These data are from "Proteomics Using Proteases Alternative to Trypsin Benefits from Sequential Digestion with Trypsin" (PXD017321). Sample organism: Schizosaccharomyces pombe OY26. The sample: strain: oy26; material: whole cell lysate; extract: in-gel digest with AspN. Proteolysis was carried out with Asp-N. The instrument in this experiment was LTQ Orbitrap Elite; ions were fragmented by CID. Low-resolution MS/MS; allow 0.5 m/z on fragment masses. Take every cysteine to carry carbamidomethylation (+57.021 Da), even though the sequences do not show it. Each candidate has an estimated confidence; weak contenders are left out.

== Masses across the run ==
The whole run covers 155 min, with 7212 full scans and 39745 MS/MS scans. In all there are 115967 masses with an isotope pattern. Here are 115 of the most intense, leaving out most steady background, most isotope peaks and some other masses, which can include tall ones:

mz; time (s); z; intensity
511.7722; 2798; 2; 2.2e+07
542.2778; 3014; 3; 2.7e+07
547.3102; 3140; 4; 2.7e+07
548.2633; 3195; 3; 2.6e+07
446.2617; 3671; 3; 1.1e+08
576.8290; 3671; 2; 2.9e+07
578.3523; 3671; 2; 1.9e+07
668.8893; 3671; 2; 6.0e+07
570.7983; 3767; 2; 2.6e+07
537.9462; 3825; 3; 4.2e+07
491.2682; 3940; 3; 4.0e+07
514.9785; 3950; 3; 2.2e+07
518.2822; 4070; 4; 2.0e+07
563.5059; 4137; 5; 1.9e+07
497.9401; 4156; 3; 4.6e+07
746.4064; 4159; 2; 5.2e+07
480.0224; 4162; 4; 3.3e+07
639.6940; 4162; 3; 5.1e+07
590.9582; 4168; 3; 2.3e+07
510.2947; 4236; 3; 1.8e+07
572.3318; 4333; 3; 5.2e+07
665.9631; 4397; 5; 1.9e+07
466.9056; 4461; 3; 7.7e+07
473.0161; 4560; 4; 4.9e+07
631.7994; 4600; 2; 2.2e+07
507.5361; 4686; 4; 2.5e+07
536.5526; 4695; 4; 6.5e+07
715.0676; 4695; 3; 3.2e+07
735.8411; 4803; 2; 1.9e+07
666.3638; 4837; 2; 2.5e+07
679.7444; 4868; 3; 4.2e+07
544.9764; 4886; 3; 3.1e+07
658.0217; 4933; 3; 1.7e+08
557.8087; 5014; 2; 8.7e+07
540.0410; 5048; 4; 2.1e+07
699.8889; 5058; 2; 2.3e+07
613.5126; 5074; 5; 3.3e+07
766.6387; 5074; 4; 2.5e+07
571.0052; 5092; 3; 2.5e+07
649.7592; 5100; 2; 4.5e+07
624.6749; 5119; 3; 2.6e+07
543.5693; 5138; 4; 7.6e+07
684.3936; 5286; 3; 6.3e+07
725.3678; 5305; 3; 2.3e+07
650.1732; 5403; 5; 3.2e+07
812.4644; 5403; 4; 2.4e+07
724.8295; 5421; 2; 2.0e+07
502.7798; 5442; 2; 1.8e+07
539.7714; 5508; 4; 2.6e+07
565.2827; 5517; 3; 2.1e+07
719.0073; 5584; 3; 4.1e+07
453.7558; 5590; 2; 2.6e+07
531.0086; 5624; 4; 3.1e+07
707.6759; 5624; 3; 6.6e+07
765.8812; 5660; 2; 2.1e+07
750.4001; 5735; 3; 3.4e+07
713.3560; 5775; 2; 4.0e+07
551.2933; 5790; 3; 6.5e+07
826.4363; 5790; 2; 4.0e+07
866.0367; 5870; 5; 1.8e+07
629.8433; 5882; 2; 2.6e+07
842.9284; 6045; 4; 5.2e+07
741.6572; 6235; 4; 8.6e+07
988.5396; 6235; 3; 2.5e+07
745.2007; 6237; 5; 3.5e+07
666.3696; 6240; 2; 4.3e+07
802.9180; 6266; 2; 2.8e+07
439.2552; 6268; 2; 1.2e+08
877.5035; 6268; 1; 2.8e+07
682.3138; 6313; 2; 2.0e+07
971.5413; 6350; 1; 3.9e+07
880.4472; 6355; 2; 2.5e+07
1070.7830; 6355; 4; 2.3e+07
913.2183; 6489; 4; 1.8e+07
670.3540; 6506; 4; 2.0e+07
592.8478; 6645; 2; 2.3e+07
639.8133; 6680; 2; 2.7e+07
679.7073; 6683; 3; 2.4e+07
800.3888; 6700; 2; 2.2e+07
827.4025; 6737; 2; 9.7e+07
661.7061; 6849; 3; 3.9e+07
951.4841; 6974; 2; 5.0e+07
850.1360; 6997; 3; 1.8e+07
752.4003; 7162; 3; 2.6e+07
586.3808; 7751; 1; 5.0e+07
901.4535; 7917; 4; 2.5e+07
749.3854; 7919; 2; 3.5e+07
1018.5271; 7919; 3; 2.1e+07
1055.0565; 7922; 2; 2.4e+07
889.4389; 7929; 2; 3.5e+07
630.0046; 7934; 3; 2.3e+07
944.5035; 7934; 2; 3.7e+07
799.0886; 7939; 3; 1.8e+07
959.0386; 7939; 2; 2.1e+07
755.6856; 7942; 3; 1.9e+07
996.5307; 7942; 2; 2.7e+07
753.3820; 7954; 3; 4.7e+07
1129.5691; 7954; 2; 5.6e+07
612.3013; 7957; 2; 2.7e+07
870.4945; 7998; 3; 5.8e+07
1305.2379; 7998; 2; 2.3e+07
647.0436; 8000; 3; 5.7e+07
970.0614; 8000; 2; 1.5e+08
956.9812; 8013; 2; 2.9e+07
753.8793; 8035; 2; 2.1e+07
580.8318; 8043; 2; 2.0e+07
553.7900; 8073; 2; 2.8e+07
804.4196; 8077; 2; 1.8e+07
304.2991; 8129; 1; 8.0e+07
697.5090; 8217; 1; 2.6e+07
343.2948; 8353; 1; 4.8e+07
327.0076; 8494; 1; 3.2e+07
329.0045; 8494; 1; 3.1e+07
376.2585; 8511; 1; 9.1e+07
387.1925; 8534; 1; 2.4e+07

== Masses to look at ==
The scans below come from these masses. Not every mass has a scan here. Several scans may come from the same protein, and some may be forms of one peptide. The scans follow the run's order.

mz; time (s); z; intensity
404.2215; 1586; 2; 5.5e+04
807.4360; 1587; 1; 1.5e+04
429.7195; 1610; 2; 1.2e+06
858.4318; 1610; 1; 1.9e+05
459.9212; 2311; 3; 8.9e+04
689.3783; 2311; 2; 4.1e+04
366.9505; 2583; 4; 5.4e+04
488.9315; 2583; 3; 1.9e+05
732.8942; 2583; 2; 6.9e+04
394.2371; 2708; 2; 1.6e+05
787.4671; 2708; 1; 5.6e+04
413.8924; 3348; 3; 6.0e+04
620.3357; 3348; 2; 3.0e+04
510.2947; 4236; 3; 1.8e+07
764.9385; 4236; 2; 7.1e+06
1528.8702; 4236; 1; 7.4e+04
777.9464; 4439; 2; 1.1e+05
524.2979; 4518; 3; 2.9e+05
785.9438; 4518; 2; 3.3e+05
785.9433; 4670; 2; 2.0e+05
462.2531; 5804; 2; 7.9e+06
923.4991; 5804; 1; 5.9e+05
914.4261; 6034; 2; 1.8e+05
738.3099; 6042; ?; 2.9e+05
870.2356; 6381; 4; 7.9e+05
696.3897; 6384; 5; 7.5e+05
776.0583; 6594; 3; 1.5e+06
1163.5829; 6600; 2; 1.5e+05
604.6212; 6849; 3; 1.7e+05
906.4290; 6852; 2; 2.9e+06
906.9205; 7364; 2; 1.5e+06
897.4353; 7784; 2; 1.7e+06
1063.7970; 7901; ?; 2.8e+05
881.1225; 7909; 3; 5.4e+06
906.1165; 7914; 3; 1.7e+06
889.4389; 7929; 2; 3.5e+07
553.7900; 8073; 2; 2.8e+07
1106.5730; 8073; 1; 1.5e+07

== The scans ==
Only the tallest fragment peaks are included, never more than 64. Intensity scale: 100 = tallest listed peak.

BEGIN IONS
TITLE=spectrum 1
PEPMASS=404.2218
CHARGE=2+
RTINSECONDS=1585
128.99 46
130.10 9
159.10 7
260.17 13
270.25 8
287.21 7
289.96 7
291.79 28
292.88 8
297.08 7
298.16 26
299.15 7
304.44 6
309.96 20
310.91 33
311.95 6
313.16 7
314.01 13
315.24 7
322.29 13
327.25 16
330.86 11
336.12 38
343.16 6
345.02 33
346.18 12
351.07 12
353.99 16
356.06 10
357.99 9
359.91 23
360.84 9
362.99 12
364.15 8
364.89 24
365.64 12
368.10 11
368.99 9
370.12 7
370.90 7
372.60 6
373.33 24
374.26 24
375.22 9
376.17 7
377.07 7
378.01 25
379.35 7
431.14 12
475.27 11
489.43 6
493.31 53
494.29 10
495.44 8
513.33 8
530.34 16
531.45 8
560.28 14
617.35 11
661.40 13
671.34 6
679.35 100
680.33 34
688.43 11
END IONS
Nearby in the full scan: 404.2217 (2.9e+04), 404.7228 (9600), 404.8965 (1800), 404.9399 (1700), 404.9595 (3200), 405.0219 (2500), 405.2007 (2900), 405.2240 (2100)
Matched peaks:
| m/z | ion |
|---|---|
| 493.31 | y5 |
| 679.35 | y6 +W |
| 530.34 | b4 |
| 617.35 | b5 +S |
| 688.43 | b6 +A |
| 345.02 | b6 2+ |
| 260.17 | y3-H2O |
| 475.27 | y5-H2O |
| 661.40 | y6-H2O |
| 297.08 | b2-H2O |
| 298.16 | b2-NH3 |
| 513.33 | b4-NH3 |
| 671.34 | b6-NH3 |
| 287.21 | a2 |
| 159.10 | immonium W |
| 494.29 | y5 iso1 |
| 680.33 | y6 iso1 |
First choice: KWSKSAT (almost certain, 99%)

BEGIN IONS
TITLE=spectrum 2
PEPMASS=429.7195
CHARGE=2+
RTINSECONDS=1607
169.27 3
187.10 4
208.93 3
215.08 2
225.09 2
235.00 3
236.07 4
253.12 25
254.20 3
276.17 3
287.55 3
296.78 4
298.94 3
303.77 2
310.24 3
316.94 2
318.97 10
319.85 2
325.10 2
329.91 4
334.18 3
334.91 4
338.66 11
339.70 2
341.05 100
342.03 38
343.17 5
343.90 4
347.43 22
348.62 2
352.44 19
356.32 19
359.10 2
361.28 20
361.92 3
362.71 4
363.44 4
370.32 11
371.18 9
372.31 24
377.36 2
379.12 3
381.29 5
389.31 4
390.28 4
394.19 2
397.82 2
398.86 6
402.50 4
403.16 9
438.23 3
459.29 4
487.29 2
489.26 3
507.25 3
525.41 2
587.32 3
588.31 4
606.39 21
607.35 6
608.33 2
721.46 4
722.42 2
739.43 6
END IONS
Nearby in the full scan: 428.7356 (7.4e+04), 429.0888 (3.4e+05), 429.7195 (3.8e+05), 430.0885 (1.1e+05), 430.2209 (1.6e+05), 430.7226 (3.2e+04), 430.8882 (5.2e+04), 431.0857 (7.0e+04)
Matched peaks:
| m/z | ion |
|---|---|
| 334.18 | y3 +TLT |
| 606.39 | y6 +GKS |
| 372.31 | y7 2+ +H |
| 253.12 | b2 +DH |
| 310.24 | b3 +G |
| 438.23 | b4 +K |
| 525.41 | b5 +S |
| 739.43 | b7 +TL |
| 370.32 | b7 2+ |
| 403.16 | y4-H2O |
| 588.31 | y6-H2O |
| 507.25 | b5-H2O |
| 721.46 | b7-H2O |
| 225.09 | a2 |
| 607.35 | y6 iso1 |
First choice: DHGKSTLT (almost certain, 98%)

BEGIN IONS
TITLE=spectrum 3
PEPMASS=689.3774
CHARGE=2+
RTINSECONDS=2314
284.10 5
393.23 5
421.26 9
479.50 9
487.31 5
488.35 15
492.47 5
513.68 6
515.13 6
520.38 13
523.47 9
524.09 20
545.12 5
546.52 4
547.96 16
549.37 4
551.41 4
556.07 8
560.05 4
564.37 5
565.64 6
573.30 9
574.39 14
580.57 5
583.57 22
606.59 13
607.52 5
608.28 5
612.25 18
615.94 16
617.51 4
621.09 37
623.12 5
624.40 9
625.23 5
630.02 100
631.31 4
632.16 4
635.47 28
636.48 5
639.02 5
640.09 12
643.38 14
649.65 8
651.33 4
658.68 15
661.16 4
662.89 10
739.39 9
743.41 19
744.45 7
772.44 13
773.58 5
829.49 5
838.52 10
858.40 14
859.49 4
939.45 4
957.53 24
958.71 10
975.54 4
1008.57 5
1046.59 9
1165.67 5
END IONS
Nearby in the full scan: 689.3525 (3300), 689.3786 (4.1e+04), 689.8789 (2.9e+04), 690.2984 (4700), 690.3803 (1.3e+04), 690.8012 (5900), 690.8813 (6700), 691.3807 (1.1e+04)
Against scan 2, the neutral mass is about 519.32 Da heavier. Moved by the same mass, divided by the ion's charge: scan 2's b2 to 772.44 (b7 here), b3 to 829.49 (b8 here), b7 2+ to 630.02 (b12 2+ here).
Matched peaks:
| m/z | ion |
|---|---|
| 549.37 | y5 |
| 743.41 | y7 +HG |
| 858.40 | y8 +D |
| 547.96 | y10 2+ +HV |
| 1165.67 | y11 +A |
| 583.57 | y11 2+ |
| 640.09 | y12 2+ +I |
| 284.10 | b3 +VIA |
| 520.38 | b5 +HV |
| 635.47 | b6 +D |
| 772.44 | b7 +H |
| 829.49 | b8 +G |
| 573.30 | b11 2+ +KST |
| 630.02 | b12 2+ +L |
| 617.51 | b6-H2O |
| 621.09 | b12-H2O 2+ |
| 393.23 | a4 |
| 492.47 | a5 |
| 421.26 | y4 or b4 |
| 479.50 | y9 2+ or b9 2+ |
| 957.53 | y9 or b9 |
| 636.48 | b6 iso1 |
| 773.58 | b7 iso1 |
| 859.49 | y8 iso1 |
First choice: VIAHVDHGKSTLT (almost certain, 99%)

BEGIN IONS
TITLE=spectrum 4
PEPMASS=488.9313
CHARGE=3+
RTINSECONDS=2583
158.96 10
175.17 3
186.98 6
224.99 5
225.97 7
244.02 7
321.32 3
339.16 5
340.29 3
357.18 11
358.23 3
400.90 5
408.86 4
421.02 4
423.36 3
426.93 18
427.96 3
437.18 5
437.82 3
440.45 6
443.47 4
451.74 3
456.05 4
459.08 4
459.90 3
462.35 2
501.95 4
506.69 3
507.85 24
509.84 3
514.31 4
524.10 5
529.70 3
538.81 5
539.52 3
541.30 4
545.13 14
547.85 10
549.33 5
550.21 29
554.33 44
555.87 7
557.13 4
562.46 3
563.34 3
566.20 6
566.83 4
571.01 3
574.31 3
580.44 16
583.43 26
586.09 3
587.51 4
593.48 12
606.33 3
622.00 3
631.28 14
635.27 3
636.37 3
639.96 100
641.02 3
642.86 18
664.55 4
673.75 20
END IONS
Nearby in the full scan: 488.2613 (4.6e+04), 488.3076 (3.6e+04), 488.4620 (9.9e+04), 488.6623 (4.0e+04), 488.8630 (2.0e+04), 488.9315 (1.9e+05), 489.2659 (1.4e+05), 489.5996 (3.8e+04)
Relative to scan 3, the neutral mass is about 87.03 Da heavier. The peaks in common include scan 3's y5, y10 2+, y11 2+ and y12 2+. Shifted by that mass, divided by the ion's charge: that scan's b12 2+ to 673.75 (b13 2+ here).
Matched peaks:
| m/z | ion |
|---|---|
| 549.33 | y5 |
| 606.33 | y6 +G |
| 547.85 | y10 2+ |
| 583.43 | y11 2+ +A |
| 639.96 | y12 2+ +I |
| 426.93 | y12 3+ |
| 186.98 | b2 +SV |
| 673.75 | b13 2+ |
| 158.96 | a2 |
| 631.28 | y12-NH3 2+ or y12-H2O 2+ |
First choice: SVIAHVDHGKSTLT (almost certain, 99%)

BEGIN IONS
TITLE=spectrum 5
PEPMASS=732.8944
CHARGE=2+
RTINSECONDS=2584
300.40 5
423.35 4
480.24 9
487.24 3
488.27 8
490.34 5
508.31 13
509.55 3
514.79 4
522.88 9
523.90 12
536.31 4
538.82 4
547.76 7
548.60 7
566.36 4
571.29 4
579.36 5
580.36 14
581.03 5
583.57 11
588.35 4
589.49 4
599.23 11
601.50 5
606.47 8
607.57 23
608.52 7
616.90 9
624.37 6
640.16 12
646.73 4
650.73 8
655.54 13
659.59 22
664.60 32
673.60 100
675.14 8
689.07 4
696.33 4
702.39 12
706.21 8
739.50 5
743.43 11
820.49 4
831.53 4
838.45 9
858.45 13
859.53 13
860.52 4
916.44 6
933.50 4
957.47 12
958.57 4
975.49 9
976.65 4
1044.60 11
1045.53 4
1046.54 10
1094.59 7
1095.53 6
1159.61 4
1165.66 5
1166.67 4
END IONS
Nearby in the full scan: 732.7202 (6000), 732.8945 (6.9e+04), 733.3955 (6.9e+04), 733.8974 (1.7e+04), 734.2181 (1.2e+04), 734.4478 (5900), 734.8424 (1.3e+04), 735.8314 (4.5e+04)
The same neutral mass as scan 4, in a different charge state and at about the same time. Recurring here: that scan's b13 2+, y6, y11 2+ and y12 2+.
Matched peaks:
| m/z | ion |
|---|---|
| 606.47 | y6 |
| 743.43 | y7 +H |
| 858.45 | y8 +D |
| 957.47 | y9 +V |
| 1094.59 | y10 +H |
| 1165.66 | y11 +A |
| 583.57 | y11 2+ |
| 640.16 | y12 2+ +I |
| 508.31 | b5 |
| 916.44 | b9 |
| 1044.60 | b10 +K |
| 522.88 | b10 2+ |
| 616.90 | b12 2+ +ST |
| 673.60 | b13 2+ +L |
| 588.35 | y6-H2O |
| 490.34 | b5-H2O |
| 664.60 | b13-H2O 2+ |
| 480.24 | a5 |
| 579.36 | a6 |
| 831.53 | a8 |
| 958.57 | y9 iso1 |
| 1045.53 | b10 iso1 |
| 1166.67 | y11 iso1 |
First choice: SVIAHVDHGKSTLT (almost certain, 99%)

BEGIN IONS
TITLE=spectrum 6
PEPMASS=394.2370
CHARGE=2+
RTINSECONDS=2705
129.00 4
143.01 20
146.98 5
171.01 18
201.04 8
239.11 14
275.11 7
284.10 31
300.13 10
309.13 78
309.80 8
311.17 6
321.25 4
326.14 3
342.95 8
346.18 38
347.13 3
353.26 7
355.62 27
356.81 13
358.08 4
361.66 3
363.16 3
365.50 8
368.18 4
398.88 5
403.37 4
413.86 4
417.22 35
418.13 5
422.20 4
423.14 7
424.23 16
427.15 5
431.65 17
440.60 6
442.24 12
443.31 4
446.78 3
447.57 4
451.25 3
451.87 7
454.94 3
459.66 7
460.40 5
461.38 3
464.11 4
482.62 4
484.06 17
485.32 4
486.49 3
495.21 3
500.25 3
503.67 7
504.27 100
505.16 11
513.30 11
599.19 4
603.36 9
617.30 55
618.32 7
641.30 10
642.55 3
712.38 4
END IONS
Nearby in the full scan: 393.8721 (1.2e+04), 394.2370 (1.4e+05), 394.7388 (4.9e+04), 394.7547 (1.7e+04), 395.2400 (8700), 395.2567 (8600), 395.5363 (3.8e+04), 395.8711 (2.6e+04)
Matched peaks:
| m/z | ion |
|---|---|
| 146.98 | y2 +AG |
| 275.11 | y3 +K |
| 346.18 | y4 +A |
| 417.22 | y5 +A |
| 504.27 | y6 +S |
| 617.30 | y7 +I |
| 309.13 | y7 2+ |
| 171.01 | b2 +GI |
| 284.10 | b3 +I |
| 442.24 | b5 +SA |
| 513.30 | b6 +A |
| 641.30 | b7 +K |
| 129.00 | y2-H2O |
| 300.13 | y7-H2O 2+ |
| 353.26 | b4-H2O |
| 424.23 | b5-H2O |
| 495.21 | b6-H2O |
| 143.01 | a2 |
| 485.32 | a6 |
| 418.13 | y5 iso1 |
| 443.31 | b5 iso1 |
| 505.16 | y6 iso1 |
| 618.32 | y7 iso1 |
First choice: GIISAAKAG (almost certain, 99%)

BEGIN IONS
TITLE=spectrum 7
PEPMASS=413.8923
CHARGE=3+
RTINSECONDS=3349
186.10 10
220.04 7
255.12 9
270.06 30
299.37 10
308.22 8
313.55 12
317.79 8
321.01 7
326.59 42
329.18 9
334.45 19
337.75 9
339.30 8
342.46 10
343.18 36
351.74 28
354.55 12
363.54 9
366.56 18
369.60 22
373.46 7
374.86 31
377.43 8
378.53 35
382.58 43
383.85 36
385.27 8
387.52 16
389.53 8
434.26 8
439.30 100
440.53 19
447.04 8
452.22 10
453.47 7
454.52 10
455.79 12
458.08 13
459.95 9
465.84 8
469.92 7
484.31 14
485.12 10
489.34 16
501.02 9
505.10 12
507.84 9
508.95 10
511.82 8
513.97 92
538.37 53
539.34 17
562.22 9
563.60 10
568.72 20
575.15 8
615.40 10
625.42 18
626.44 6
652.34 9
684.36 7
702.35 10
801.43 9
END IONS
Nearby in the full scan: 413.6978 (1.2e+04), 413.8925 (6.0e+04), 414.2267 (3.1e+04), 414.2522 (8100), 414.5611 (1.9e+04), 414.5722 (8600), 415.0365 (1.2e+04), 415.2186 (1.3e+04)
Matched peaks:
| m/z | ion |
|---|---|
| 255.12 | y2 +HV |
| 439.30 | y4 +IA |
| 538.37 | y5 +V |
| 270.06 | y5 2+ |
| 625.42 | y6 +S |
| 313.55 | y6 2+ |
| 378.53 | y7 2+ +M |
| 513.97 | y9 2+ +RN |
| 563.60 | y10 2+ +V |
| 484.31 | b4 |
| 615.40 | b5 +M |
| 702.35 | b6 +S |
| 351.74 | b6 2+ |
| 801.43 | b7 +V |
| 458.08 | b8 2+ +I |
| 374.86 | b10 3+ +AH |
| 299.37 | b5-H2O 2+ |
| 684.36 | b6-H2O |
| 539.34 | y5 iso1 |
| 626.44 | y6 iso1 |
First choice: NVRNMSVIAHV (almost certain, 99%)

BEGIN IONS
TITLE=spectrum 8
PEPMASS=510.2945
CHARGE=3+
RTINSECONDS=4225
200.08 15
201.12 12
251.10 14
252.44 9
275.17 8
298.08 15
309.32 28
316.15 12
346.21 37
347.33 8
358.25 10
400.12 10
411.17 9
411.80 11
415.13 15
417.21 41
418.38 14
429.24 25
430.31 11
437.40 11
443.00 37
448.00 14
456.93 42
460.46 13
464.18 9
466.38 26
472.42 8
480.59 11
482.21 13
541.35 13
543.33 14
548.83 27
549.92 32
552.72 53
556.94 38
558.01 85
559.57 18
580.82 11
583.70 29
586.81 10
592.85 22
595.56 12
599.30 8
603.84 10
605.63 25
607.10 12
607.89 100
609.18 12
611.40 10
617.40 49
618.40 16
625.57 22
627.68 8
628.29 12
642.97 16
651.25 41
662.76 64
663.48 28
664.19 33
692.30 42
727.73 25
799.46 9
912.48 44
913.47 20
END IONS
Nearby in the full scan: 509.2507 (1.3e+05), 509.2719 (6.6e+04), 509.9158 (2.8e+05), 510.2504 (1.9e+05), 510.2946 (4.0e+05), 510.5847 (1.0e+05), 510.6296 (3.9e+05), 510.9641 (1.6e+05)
Relative to scan 6, this peptide measures about 741.40 Da heavier. The peaks in common include that scan's y3, y4, y5, y7 and y7 2+. Shifted by that mass: scan 6's b2 to 912.48 (b9 here).
Matched peaks:
| m/z | ion |
|---|---|
| 275.17 | y3 +KAG |
| 346.21 | y4 +A |
| 417.21 | y5 +A |
| 617.40 | y7 +IS |
| 309.32 | y7 2+ |
| 558.01 | y12 2+ |
| 664.19 | y14 2+ +LV |
| 443.00 | y14 3+ |
| 472.42 | y15 3+ +S |
| 316.15 | b3 +DSL |
| 415.13 | b4 +V |
| 543.33 | b5 +Q |
| 799.46 | b8 +KAG |
| 912.48 | b9 +I |
| 456.93 | b9 2+ |
| 556.94 | b11 2+ +IS |
| 692.30 | b14 2+ +AAK |
| 727.73 | b15 2+ +A |
| 599.30 | y7-H2O |
| 298.08 | b3-H2O |
| 400.12 | b8 2+ or y5-NH3 |
| 418.38 | y5 iso1 |
| 618.40 | y7 iso1 |
| 913.47 | b9 iso1 |
First choice: DSLVQKAGIISAAKAG (almost certain, 99%)

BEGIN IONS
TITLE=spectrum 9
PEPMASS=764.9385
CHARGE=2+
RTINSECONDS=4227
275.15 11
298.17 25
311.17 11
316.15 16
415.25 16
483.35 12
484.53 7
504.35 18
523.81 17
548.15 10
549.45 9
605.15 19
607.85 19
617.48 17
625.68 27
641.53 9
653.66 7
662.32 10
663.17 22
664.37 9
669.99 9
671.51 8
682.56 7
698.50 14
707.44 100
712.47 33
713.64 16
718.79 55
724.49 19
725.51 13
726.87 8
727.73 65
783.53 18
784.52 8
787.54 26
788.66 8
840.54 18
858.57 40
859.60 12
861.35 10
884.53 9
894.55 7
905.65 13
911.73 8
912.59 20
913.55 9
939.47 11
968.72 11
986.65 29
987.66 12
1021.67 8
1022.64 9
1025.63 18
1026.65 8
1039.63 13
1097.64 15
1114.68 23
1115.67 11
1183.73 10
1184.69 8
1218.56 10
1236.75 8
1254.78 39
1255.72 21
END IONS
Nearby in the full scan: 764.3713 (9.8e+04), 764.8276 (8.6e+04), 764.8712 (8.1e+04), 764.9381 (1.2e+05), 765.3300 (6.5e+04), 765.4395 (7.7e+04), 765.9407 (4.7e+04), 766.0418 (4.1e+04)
Same neutral mass as scan 8, at another charge and at about the same time. Recurring here: that scan's b3, b4, b9, b15 2+, y3 and y7.
Matched peaks:
| m/z | ion |
|---|---|
| 275.15 | y3 +KAG |
| 504.35 | y6 +SAA |
| 617.48 | y7 +I |
| 787.54 | y9 +GI |
| 858.57 | y10 +A |
| 986.65 | y11 +K |
| 1114.68 | y12 +Q |
| 707.44 | y15 2+ +SLV |
| 316.15 | b3 +DSL |
| 415.25 | b4 +V |
| 671.51 | b6 +QK |
| 912.59 | b9 +AGI |
| 1025.63 | b10 +I |
| 1183.73 | b12 +SA |
| 1254.78 | b13 +A |
| 727.73 | b15 2+ +KA |
| 712.47 | y8-H2O |
| 840.54 | y10-H2O |
| 298.17 | b3-H2O |
| 724.49 | b7-H2O |
| 894.55 | b9-H2O |
| 1236.75 | b13-H2O |
| 713.64 | y8-H2O iso1 |
| 788.66 | y9 iso1 |
| 859.60 | y10 iso1 |
| 913.55 | b9 iso1 |
| 987.66 | y11 iso1 |
| 1026.65 | b10 iso1 |
| 1115.67 | y12 iso1 |
| 1184.69 | b12 iso1 |
| 1255.72 | b13 iso1 |
First choice: DSLVQKAGIISAAKAG (almost certain, 99%)

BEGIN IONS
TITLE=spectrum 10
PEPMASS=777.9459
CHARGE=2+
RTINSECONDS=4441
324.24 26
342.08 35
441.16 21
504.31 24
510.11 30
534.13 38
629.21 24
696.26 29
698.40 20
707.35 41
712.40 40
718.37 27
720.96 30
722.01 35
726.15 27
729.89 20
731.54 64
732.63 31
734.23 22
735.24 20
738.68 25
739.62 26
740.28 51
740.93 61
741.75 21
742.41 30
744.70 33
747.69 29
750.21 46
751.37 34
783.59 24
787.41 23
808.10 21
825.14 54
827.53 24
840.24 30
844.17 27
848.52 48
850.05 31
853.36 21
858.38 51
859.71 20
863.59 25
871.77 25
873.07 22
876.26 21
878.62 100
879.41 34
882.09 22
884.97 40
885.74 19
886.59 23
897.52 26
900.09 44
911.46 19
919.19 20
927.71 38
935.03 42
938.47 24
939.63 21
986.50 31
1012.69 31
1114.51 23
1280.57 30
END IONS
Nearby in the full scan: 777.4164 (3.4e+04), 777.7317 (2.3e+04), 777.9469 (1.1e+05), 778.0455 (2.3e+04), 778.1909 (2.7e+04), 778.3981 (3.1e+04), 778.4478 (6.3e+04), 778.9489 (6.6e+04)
Against scan 9, this peptide measures about 26.01 Da heavier. The peaks in common include scan 9's y6, y9, y10, y11, y12 and y15 2+. Moved by the same mass: that scan's b3 to 342.08, b4 to 441.16, b9 to 938.47, b13 to 1280.57.
Matched peaks:
| m/z | ion |
|---|---|
| 504.31 | y6 |
| 787.41 | y9 +GII |
| 858.38 | y10 +A |
| 986.50 | y11 +K |
| 1114.51 | y12 +Q |
| 707.35 | y15 2+ +SLV |
| 342.08 | b3 +(+26.02)-DSL |
| 441.16 | b4 +V |
| 938.47 | b9 |
| 1280.57 | b13 |
| 324.24 | b3-H2O |
First choice: (+26.02)-DSLVQKAGIISAAKAG (highly likely, 85%); or another sequence or form (less likely, 15%)

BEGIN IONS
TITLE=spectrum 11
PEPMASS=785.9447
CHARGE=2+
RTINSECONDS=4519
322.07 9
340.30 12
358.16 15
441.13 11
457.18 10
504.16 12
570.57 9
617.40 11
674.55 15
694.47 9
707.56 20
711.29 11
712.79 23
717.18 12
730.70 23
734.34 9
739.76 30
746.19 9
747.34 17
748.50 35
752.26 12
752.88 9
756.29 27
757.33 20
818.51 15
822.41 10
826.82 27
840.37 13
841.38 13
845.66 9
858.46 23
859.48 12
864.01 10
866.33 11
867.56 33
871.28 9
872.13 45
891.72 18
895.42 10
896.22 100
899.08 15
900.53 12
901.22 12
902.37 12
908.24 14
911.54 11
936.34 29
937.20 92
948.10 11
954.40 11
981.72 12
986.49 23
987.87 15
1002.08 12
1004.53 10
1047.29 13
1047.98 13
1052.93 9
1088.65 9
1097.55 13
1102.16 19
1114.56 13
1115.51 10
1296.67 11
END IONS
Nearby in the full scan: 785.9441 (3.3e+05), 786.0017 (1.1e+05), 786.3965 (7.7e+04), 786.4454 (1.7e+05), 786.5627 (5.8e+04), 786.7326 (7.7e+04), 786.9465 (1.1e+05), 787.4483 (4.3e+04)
Relative to scan 9, this peptide measures about 42.01 Da heavier. The peaks in common include that scan's y6, y7, y10, y11, y12 and y15 2+. Moved by the same mass, divided by the ion's charge: scan 9's b3 to 358.16, b4 to 457.18, b9 to 954.40, b13 to 1296.67, b15 2+ to 748.50.
Matched peaks:
| m/z | ion |
|---|---|
| 504.16 | y6 |
| 617.40 | y7 +I |
| 858.46 | y10 +AGI |
| 986.49 | y11 +K |
| 1114.56 | y12 +Q |
| 707.56 | y15 2+ +SLV |
| 358.16 | b3 +(+42.01)-DSL |
| 457.18 | b4 +V |
| 841.38 | b8 |
| 954.40 | b9 +I |
| 1296.67 | b13 |
| 748.50 | b15 2+ +KA |
| 1097.55 | y12-NH3 |
| 859.48 | y10 iso1 |
| 1115.51 | y12 iso1 |
First choice: (+42.01)-DSLVQKAGIISAAKAG (highly likely, 85%); or another sequence or form (less likely, 15%)

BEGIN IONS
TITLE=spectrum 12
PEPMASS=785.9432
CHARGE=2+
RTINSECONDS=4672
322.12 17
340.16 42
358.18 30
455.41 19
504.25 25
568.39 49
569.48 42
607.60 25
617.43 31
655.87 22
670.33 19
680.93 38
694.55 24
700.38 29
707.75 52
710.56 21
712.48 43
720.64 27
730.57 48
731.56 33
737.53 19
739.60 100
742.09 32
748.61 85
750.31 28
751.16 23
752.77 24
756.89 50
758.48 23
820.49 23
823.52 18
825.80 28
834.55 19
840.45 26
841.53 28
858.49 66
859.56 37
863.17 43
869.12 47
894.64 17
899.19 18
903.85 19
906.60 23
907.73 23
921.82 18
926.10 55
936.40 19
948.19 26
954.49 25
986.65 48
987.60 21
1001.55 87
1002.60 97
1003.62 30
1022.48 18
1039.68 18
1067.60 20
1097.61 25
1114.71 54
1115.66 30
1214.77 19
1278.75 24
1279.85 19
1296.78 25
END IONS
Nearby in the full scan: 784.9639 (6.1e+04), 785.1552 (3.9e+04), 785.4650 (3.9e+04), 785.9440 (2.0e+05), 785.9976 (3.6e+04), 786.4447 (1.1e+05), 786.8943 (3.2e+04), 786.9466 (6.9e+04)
The same precursor as scan 11, but 3 min later. Recurring here: scan 11's b13, b15 2+, y6, y7, y10, y11, y12 and y15 2+.
Matched peaks:
| m/z | ion |
|---|---|
| 504.25 | y6 |
| 617.43 | y7 +I |
| 730.57 | y8 +I |
| 858.49 | y10 +AG |
| 986.65 | y11 +K |
| 1114.71 | y12 +Q |
| 607.60 | y13 2+ +V |
| 707.75 | y15 2+ +SL |
| 358.18 | b3 +(+42.01)-DSL |
| 841.53 | b8 |
| 954.49 | b9 +I |
| 1067.60 | b10 +I |
| 1296.78 | b13 +SAA |
| 748.61 | b15 2+ +KA |
| 340.16 | b3-H2O |
| 568.39 | b5-NH3 |
| 823.52 | b8-H2O |
| 1278.75 | b13-H2O |
| 1039.68 | a10 |
| 859.56 | y10 iso1 |
| 987.60 | y11 iso1 |
| 1115.66 | y12 iso1 |
| 1279.85 | b13-H2O iso1 |
First choice: (+42.01)-DSLVQKAGIISAAKAG (more likely than not, 75%); or another sequence or form (less likely, 25%)

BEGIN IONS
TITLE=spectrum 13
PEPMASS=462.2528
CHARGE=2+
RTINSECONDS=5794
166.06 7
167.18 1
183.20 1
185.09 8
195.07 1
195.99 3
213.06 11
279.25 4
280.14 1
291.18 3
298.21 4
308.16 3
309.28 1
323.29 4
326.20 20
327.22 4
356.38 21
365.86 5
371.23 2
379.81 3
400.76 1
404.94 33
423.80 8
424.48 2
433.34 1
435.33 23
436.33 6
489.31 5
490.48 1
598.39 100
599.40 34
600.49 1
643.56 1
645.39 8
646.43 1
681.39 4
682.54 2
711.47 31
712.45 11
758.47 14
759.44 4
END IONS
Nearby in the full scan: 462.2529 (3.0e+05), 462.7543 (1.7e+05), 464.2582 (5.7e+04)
Matched peaks:
| m/z | ion |
|---|---|
| 166.06 | y1 +F |
| 279.25 | y2 +I |
| 435.33 | y3 +R |
| 598.39 | y4 +Y |
| 711.47 | y5 +I |
| 356.38 | y5 2+ |
| 404.94 | y6 2+ +P |
| 213.06 | b2 +DP |
| 326.20 | b3 +I |
| 489.31 | b4 +Y |
| 645.39 | b5 +R |
| 323.29 | b5 2+ |
| 758.47 | b6 +I |
| 379.81 | b6 2+ |
| 308.16 | b3-H2O |
| 185.09 | a2 |
| 298.21 | a3 |
| 436.33 | y3 iso1 |
| 490.48 | b4 iso1 |
| 599.40 | y4 iso1 |
| 646.43 | b5 iso1 |
| 712.45 | y5 iso1 |
| 759.44 | b6 iso1 |
First choice: DPIYRIF (almost certain, 99%)

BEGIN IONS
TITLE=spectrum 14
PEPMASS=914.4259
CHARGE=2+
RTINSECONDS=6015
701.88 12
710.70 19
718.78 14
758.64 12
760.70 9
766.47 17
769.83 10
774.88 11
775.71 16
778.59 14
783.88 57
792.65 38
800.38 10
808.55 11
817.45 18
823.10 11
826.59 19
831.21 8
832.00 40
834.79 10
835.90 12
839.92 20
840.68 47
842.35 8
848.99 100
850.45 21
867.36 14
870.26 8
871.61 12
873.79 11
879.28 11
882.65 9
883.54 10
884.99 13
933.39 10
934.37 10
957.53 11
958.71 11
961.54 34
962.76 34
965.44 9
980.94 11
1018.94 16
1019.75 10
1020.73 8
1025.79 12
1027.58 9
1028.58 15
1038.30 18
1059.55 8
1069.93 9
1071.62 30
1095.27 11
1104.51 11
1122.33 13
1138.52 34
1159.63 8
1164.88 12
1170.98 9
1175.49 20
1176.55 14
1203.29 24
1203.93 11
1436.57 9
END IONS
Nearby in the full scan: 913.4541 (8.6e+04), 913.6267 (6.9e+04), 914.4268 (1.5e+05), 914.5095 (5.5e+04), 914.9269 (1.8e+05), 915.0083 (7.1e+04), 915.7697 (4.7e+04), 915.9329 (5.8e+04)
Matched peaks:
| m/z | ion |
|---|---|
| 800.38 | y6 |
| 871.61 | y7 +A |
| 1027.58 | y8 +R |
| 957.53 | b9 |
| 1028.58 | b10 +A |
| 1175.49 | b11 +F |
| 1436.57 | b13 +NM(+15.99) |
| 792.65 | b14 2+ +F |
| 848.99 | b15 2+ +I |
| 1176.55 | b11 iso1 |
First choice: DANGNSNQRAFNM(+15.99)FIL (highly likely, 90%)

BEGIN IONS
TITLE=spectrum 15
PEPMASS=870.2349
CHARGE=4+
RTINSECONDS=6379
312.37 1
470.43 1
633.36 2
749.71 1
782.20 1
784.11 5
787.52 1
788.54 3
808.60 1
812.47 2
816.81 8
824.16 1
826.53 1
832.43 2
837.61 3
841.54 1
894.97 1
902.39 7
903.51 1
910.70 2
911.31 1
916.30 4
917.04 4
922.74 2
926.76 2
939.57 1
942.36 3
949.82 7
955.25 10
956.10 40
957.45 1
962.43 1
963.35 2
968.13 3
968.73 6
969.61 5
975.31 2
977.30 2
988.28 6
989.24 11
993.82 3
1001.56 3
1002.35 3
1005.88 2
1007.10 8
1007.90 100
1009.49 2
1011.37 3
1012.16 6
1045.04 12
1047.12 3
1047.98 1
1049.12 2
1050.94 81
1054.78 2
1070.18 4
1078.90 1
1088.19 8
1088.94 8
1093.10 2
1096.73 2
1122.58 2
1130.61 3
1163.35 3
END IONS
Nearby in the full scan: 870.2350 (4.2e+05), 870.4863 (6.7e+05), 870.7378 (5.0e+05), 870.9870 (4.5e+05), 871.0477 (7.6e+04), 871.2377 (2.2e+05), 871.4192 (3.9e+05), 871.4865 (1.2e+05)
Matched peaks:
| m/z | ion |
|---|---|
| 955.25 | y25 3+ |
| 1088.19 | y29 3+ |
| 1002.35 | b9 |
| 1007.90 | b18 2+ |
| 816.81 | y15-NH3 2+ |
First choice: DTIEGVCVQTETVLRQALGERIRPVVVVNKV (highly likely, 90%)

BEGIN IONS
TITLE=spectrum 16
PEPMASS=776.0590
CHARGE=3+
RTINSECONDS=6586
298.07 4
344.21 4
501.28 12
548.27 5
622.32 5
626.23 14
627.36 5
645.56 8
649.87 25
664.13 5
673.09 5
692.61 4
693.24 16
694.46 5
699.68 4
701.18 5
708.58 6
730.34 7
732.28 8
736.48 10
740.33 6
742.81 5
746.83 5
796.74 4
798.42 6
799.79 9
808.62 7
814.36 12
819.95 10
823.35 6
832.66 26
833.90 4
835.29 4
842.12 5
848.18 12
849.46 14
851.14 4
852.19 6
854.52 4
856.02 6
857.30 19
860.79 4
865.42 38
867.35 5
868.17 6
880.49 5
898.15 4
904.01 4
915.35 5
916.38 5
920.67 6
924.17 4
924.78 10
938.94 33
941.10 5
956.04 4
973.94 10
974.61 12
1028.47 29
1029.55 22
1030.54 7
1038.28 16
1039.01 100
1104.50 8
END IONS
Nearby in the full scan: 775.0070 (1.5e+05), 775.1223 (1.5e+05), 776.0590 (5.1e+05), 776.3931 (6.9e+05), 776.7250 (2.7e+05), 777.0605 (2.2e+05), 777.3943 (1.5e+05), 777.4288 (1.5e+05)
Matched peaks:
| m/z | ion |
|---|---|
| 798.42 | y7 |
| 814.36 | b7 |
| 915.35 | b8 +T |
| 1028.47 | b9 +I |
| 622.32 | b11 2+ +KS |
| 708.58 | b13 2+ +TA |
| 808.62 | b15 2+ +IS |
| 865.42 | b16 2+ +L |
| 938.94 | b17 2+ +F |
| 626.23 | b17 3+ |
| 973.94 | b18 2+ +A |
| 1039.01 | b19 2+ +E |
| 736.48 | b20 3+ +M |
| 649.87 | y12 2+ or b18 3+ |
| 799.79 | b15-H2O 2+ or b15-NH3 2+ |
| 1029.55 | b9 iso1 |
First choice: DEQERGVTIKSTAISLFAEMT (almost certain, 99%)

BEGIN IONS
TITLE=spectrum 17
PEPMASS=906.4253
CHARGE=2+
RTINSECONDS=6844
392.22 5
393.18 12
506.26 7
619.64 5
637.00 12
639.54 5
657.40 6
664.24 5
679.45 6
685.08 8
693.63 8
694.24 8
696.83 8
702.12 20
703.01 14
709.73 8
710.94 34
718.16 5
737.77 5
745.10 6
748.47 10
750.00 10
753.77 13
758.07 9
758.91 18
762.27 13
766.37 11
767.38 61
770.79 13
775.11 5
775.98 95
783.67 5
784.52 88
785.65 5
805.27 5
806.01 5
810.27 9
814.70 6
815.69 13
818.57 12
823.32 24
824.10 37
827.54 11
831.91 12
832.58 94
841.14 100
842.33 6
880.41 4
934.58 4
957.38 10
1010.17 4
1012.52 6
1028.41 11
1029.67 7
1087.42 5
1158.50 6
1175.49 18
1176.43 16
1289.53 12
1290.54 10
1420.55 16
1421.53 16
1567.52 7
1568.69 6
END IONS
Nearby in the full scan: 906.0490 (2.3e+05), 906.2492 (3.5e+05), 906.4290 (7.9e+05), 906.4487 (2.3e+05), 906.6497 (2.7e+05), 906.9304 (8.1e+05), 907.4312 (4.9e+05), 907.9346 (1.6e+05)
Relative to scan 14, the neutral mass is about 16.00 Da lighter. The peaks in common include scan 14's b9, b10 and b11. Shifted by that mass, divided by the ion's charge: scan 14's b13 to 1420.55, b15 2+ to 841.14.
Matched peaks:
| m/z | ion |
|---|---|
| 392.22 | y3 +FIL |
| 957.38 | b9 |
| 1028.41 | b10 +A |
| 1175.49 | b11 +F |
| 1289.53 | b12 +N |
| 1420.55 | b13 +M |
| 710.94 | b13 2+ |
| 1567.52 | b14 +F |
| 841.14 | b15 2+ +I |
| 766.37 | y6-H2O |
| 767.38 | y6-NH3 |
| 1158.50 | b11-NH3 |
| 784.52 | y6 or b14 2+ |
| 1176.43 | b11 iso1 |
| 1290.54 | b12 iso1 |
| 1421.53 | b13 iso1 |
| 1568.69 | b14 iso1 |
First choice: DANGNSNQRAFNMFIL (almost certain, 98%)

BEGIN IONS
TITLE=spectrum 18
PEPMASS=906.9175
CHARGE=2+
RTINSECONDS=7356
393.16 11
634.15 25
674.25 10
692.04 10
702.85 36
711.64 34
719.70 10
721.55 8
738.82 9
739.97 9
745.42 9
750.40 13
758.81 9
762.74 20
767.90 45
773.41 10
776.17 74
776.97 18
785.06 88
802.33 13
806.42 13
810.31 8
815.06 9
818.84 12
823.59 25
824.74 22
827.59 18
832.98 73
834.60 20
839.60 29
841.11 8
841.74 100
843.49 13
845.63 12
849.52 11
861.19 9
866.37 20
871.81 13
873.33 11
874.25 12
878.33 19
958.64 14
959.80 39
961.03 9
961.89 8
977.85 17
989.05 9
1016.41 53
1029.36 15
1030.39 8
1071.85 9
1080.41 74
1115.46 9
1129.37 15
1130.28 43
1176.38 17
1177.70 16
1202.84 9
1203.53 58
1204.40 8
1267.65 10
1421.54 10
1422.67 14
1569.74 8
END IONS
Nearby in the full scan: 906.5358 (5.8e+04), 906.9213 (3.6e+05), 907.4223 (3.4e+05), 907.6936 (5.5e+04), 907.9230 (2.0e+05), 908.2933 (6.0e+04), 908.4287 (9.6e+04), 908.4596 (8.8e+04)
Against scan 14, this peptide measures about 15.02 Da lighter. Moved by the same mass, divided by the ion's charge: that scan's b13 to 1421.54, b14 2+ to 785.06, b15 2+ to 841.74.
Matched peaks:
| m/z | ion |
|---|---|
| 849.52 | y15 2+ |
| 674.25 | b7 |
| 802.33 | b8 +Q |
| 1029.36 | b10 +RA |
| 1176.38 | b11 +F |
| 1421.54 | b13 +NM |
| 711.64 | b13 2+ |
| 785.06 | b14 2+ +F |
| 841.74 | b15 2+ +I |
| 1030.39 | b10 iso1 |
First choice: DAN(+0.98)GNSNQRAFNMFIL (about even, 60%); or DANGN(+0.98)SNQRAFNMFIL (less likely, 25%); or DANGNSN(+0.98)QRAFNMFIL (less likely, 10%)

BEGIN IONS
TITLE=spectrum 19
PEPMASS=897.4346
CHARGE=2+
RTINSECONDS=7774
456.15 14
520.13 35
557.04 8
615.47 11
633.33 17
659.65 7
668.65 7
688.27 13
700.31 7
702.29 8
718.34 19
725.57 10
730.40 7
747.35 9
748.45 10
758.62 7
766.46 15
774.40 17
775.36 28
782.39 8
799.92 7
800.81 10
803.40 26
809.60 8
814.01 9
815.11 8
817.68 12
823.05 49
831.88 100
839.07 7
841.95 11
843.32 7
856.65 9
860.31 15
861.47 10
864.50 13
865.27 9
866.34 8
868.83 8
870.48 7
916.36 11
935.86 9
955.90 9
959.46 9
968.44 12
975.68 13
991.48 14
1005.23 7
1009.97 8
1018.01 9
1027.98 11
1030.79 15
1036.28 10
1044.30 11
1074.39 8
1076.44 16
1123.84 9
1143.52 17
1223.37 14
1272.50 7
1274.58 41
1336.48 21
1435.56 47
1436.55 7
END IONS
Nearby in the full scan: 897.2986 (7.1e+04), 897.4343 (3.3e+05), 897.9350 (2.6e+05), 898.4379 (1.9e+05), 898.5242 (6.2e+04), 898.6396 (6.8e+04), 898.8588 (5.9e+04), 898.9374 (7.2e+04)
Matched peaks:
| m/z | ion |
|---|---|
| 718.34 | y6 |
| 991.48 | y9 +GTD |
| 1274.58 | y12 +PAD |
| 520.13 | b4 |
| 688.27 | b6 +PA |
| 803.40 | b7 +D |
| 860.31 | b8 +G |
| 1076.44 | b10 +TD |
| 1223.37 | b11 +F |
| 1336.48 | b12 +L |
| 1435.56 | b13 +V |
| 831.88 | b15 2+ +NL |
| 700.31 | y6-H2O |
| 843.32 | b8-NH3 |
| 823.05 | b15-H2O 2+ |
| 766.46 | y14 2+ or b14-H2O 2+ |
| 775.36 | a7 or b14 2+ |
| 861.47 | b8 iso1 |
| 1436.55 | b13 iso1 |
First choice: DM(+15.99)KEPADGTDFLVNLI (almost certain, 99%)

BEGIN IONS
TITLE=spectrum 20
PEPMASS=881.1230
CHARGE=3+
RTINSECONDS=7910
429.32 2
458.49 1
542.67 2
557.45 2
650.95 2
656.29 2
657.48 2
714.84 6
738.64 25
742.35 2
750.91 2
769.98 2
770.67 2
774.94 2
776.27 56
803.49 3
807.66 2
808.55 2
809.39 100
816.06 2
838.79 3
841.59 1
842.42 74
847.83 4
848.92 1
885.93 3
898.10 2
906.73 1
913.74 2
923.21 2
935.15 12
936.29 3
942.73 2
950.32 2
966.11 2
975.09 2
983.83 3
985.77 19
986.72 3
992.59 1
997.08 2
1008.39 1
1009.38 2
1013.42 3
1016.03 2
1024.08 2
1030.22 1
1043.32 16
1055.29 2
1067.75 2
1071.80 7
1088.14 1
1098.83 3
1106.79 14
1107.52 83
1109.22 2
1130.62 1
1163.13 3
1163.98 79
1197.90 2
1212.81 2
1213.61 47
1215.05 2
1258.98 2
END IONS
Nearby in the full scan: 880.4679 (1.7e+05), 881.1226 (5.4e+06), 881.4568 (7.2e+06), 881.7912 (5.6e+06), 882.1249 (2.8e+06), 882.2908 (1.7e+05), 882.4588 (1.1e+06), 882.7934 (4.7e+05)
Matched peaks:
| m/z | ion |
|---|---|
| 429.32 | y4 |
| 557.45 | y6 +GA |
| 1212.81 | y12 |
| 935.15 | b18 2+ |
| 985.77 | b19 2+ +T |
| 1043.32 | b20 2+ +D |
| 1071.80 | b21 2+ +G |
| 1107.52 | b22 2+ +A |
| 738.64 | b22 3+ |
| 1163.98 | b23 2+ +L |
| 776.27 | b23 3+ |
| 809.39 | b24 3+ +V |
| 842.42 | b25 3+ +V |
First choice: DSPGHVDFSSEVTAALRVTDGALVVV (highly likely, 90%)

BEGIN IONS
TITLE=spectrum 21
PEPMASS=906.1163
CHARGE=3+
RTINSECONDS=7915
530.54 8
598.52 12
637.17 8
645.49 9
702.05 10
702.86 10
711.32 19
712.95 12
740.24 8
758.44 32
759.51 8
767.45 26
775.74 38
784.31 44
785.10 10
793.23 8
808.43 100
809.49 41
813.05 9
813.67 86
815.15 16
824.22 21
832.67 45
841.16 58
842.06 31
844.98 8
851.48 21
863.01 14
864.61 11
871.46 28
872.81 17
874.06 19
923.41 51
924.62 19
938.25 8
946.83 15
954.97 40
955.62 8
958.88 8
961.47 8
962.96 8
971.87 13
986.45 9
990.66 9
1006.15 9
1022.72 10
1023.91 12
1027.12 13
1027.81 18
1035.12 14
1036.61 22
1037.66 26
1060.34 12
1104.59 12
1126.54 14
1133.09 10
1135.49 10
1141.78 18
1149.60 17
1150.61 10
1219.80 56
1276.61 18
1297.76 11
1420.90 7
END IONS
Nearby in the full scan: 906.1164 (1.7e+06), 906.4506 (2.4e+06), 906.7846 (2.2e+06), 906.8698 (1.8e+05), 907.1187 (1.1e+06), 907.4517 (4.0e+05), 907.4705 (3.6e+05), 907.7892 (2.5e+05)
Against scan 13, this peptide measures about 1792.84 Da heavier. Recurring here: that scan's y5. Moved by the same mass, divided by the ion's charge: scan 13's b5 2+ to 1219.80 (b21 2+ here), b6 2+ to 1276.61 (b22 2+ here).
Matched peaks:
| m/z | ion |
|---|---|
| 711.32 | y5 |
| 808.43 | y6 +P |
| 923.41 | y7 +D |
| 1036.61 | y8 +L |
| 1149.60 | y9 +I |
| 844.98 | y13 2+ |
| 958.88 | y15 2+ +RA |
| 1022.72 | y16 2+ +Q |
| 645.49 | b12 2+ |
| 784.31 | b14 2+ +MF |
| 841.16 | b15 2+ +I |
| 954.97 | b17 2+ +LD |
| 1060.34 | b19 2+ +PI |
| 1141.78 | b20 2+ +Y |
| 1219.80 | b21 2+ +R |
| 813.67 | b21 3+ |
| 1276.61 | b22 2+ +I |
| 809.49 | y6 iso1 |
| 1150.61 | y9 iso1 |
First choice: DANGNSNQRAFNMFILDPIYRIF (almost certain, 99%)

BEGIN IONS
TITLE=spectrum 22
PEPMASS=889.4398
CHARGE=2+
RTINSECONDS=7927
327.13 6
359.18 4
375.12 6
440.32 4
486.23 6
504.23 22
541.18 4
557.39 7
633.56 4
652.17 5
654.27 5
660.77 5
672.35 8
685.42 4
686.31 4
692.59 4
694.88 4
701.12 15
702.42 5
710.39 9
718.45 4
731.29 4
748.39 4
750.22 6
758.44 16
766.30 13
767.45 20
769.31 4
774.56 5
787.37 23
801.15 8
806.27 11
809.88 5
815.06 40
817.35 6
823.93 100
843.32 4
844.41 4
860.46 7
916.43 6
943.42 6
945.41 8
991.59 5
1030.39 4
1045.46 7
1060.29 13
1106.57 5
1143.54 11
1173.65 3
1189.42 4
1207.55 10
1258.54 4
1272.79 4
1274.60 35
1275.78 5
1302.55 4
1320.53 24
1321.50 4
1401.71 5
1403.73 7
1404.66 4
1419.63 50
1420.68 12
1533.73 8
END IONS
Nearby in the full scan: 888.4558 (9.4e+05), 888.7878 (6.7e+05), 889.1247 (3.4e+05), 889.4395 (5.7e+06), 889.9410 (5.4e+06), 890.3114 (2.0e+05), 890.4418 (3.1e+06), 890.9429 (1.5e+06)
Relative to scan 19, this peptide measures about 15.99 Da lighter. The peaks in common include scan 19's y6, y9 and y12. Moved by the same mass: that scan's b4 to 504.23, b6 to 672.35, b7 to 787.37, b10 to 1060.29, b11 to 1207.55.
Matched peaks:
| m/z | ion |
|---|---|
| 359.18 | y3 +NLI |
| 718.45 | y6 +FLV |
| 991.59 | y9 +GTD |
| 1106.57 | y10 +D |
| 1274.60 | y12 +PA |
| 1403.73 | y13 +E |
| 766.30 | y14 2+ +K |
| 375.12 | b3 +DMK |
| 504.23 | b4 +E |
| 672.35 | b6 +PA |
| 787.37 | b7 +D |
| 945.41 | b9 +GT |
| 1060.29 | b10 +D |
| 1207.55 | b11 +F |
| 1320.53 | b12 +L |
| 1419.63 | b13 +V |
| 710.39 | b13 2+ |
| 1533.73 | b14 +N |
| 767.45 | b14 2+ |
| 823.93 | b15 2+ +L |
| 440.32 | y4-H2O |
| 916.43 | y8-H2O |
| 486.23 | b4-H2O |
| 654.27 | b6-H2O |
| 769.31 | b7-H2O |
| 1189.42 | b11-H2O |
| 1302.55 | b12-H2O |
| 1401.71 | b13-H2O |
| 815.06 | b15-H2O 2+ |
| 1275.78 | y12 iso1 |
| 1321.50 | b12 iso1 |
| 1404.66 | y13 iso1 |
| 1420.68 | b13 iso1 |
First choice: DMKEPADGTDFLVNLI (almost certain, 99%)

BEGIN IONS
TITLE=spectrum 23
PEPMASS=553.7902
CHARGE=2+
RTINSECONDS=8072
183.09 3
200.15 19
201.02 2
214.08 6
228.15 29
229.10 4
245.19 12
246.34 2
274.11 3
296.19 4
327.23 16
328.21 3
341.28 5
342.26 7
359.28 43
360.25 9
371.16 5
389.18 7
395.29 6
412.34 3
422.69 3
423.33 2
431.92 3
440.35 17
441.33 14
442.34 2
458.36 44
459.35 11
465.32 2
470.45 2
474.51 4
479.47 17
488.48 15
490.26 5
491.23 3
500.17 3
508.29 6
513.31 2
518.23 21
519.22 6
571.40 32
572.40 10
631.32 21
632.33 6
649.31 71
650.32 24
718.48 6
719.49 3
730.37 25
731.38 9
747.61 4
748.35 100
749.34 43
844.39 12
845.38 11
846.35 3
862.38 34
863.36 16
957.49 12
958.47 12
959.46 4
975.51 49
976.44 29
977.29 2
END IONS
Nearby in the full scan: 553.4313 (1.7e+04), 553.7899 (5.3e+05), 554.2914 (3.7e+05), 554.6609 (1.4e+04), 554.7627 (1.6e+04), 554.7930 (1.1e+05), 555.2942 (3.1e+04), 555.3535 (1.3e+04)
Against scan 22, the neutral mass is about 671.30 Da lighter. Recurring here: that scan's y3 and y6. Moved by the same mass: scan 22's b9 to 274.11 (b3 here), b10 to 389.18 (b4 here), b12 to 649.31 (b6 here), b13 to 748.35 (b7 here), b14 to 862.38 (b8 here).
Matched peaks:
| m/z | ion |
|---|---|
| 245.19 | y2 +LI |
| 359.28 | y3 +N |
| 458.36 | y4 +V |
| 571.40 | y5 +L |
| 718.48 | y6 +F |
| 274.11 | b3 +DGT |
| 389.18 | b4 +D |
| 649.31 | b6 +FL |
| 748.35 | b7 +V |
| 862.38 | b8 +N |
| 975.51 | b9 +L |
| 228.15 | y2-NH3 |
| 341.28 | y3-H2O |
| 342.26 | y3-NH3 |
| 440.35 | y4-H2O |
| 371.16 | b4-H2O |
| 518.23 | b5-H2O |
| 631.32 | b6-H2O |
| 730.37 | b7-H2O |
| 844.39 | b8-H2O |
| 957.49 | b9-H2O |
| 958.47 | b9-NH3 |
| 360.25 | y3 iso1 |
| 459.35 | y4 iso1 |
| 519.22 | b5-H2O iso1 |
| 572.40 | y5 iso1 |
| 632.33 | b6-H2O iso1 |
| 650.32 | b6 iso1 |
| 719.49 | y6 iso1 |
| 731.38 | b7-H2O iso1 |
| 749.34 | b7 iso1 |
| 863.36 | b8 iso1 |
| 959.46 | b9-NH3 iso1 |
| 976.44 | b9 iso1 |
First choice: DGTDFLVNLI (almost certain, 99%)

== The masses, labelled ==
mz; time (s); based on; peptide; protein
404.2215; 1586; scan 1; KWSKSAT; eft201
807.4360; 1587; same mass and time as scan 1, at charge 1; KWSKSAT; eft201
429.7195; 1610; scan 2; DHGKSTLT; eft201
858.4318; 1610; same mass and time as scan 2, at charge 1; DHGKSTLT; eft201
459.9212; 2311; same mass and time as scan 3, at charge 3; VIAHVDHGKSTLT; eft201
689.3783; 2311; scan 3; VIAHVDHGKSTLT; eft201
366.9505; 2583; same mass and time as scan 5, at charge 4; SVIAHVDHGKSTLT; eft201
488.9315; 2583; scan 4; SVIAHVDHGKSTLT; eft201
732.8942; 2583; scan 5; SVIAHVDHGKSTLT; eft201
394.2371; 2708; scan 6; GIISAAKAG; eft201
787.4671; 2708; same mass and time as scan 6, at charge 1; GIISAAKAG; eft201
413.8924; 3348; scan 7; NVRNMSVIAHV; eft201
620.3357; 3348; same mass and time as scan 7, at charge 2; NVRNMSVIAHV; eft201
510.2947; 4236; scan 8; DSLVQKAGIISAAKAG; eft201
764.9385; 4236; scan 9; DSLVQKAGIISAAKAG; eft201
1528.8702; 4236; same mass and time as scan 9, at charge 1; DSLVQKAGIISAAKAG; eft201
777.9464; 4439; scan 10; (+26.02)-DSLVQKAGIISAAKAG; eft201
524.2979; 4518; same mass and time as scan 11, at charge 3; (+42.01)-DSLVQKAGIISAAKAG; eft201
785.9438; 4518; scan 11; (+42.01)-DSLVQKAGIISAAKAG; eft201
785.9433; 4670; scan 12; (+42.01)-DSLVQKAGIISAAKAG (uncertain); eft201, if the peptide is right
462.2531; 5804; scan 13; DPIYRIF; eft201
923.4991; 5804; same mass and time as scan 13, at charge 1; DPIYRIF; eft201
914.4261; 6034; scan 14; DANGNSNQRAFNM(+15.99)FIL; eft201
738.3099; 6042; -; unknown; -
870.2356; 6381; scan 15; DTIEGVCVQTETVLRQALGERIRPVVVVNKV; eft201
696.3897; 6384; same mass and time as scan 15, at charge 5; DTIEGVCVQTETVLRQALGERIRPVVVVNKV; eft201
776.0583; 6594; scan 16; DEQERGVTIKSTAISLFAEMT; eft201
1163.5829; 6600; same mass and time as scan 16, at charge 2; DEQERGVTIKSTAISLFAEMT; eft201
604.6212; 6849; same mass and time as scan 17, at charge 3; DANGNSNQRAFNMFIL; eft201
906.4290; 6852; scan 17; DANGNSNQRAFNMFIL; eft201
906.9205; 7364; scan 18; DAN(+0.98)GNSNQRAFNMFIL (site uncertain); eft201
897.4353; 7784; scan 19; DM(+15.99)KEPADGTDFLVNLI; eft201
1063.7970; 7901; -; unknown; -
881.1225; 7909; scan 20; DSPGHVDFSSEVTAALRVTDGALVVV; eft201
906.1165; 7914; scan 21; DANGNSNQRAFNMFILDPIYRIF; eft201
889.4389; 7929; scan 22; DMKEPADGTDFLVNLI; eft201
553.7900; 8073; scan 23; DGTDFLVNLI; eft201
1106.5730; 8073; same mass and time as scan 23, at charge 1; DGTDFLVNLI; eft201

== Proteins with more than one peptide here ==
- Scans 1, 2, 3, 4, 5, 6, 7, 8, 9, 10, 11, 13, 14, 15, 16, 17, 18, 19, 20, 21, 22 and 23: 15 peptides of Elongation factor 2 (eft201, O14460). These scans cover residues 18-52, 62-82, 88-160 and 256-285 of its 842 residues. Scan 12 may belong here too.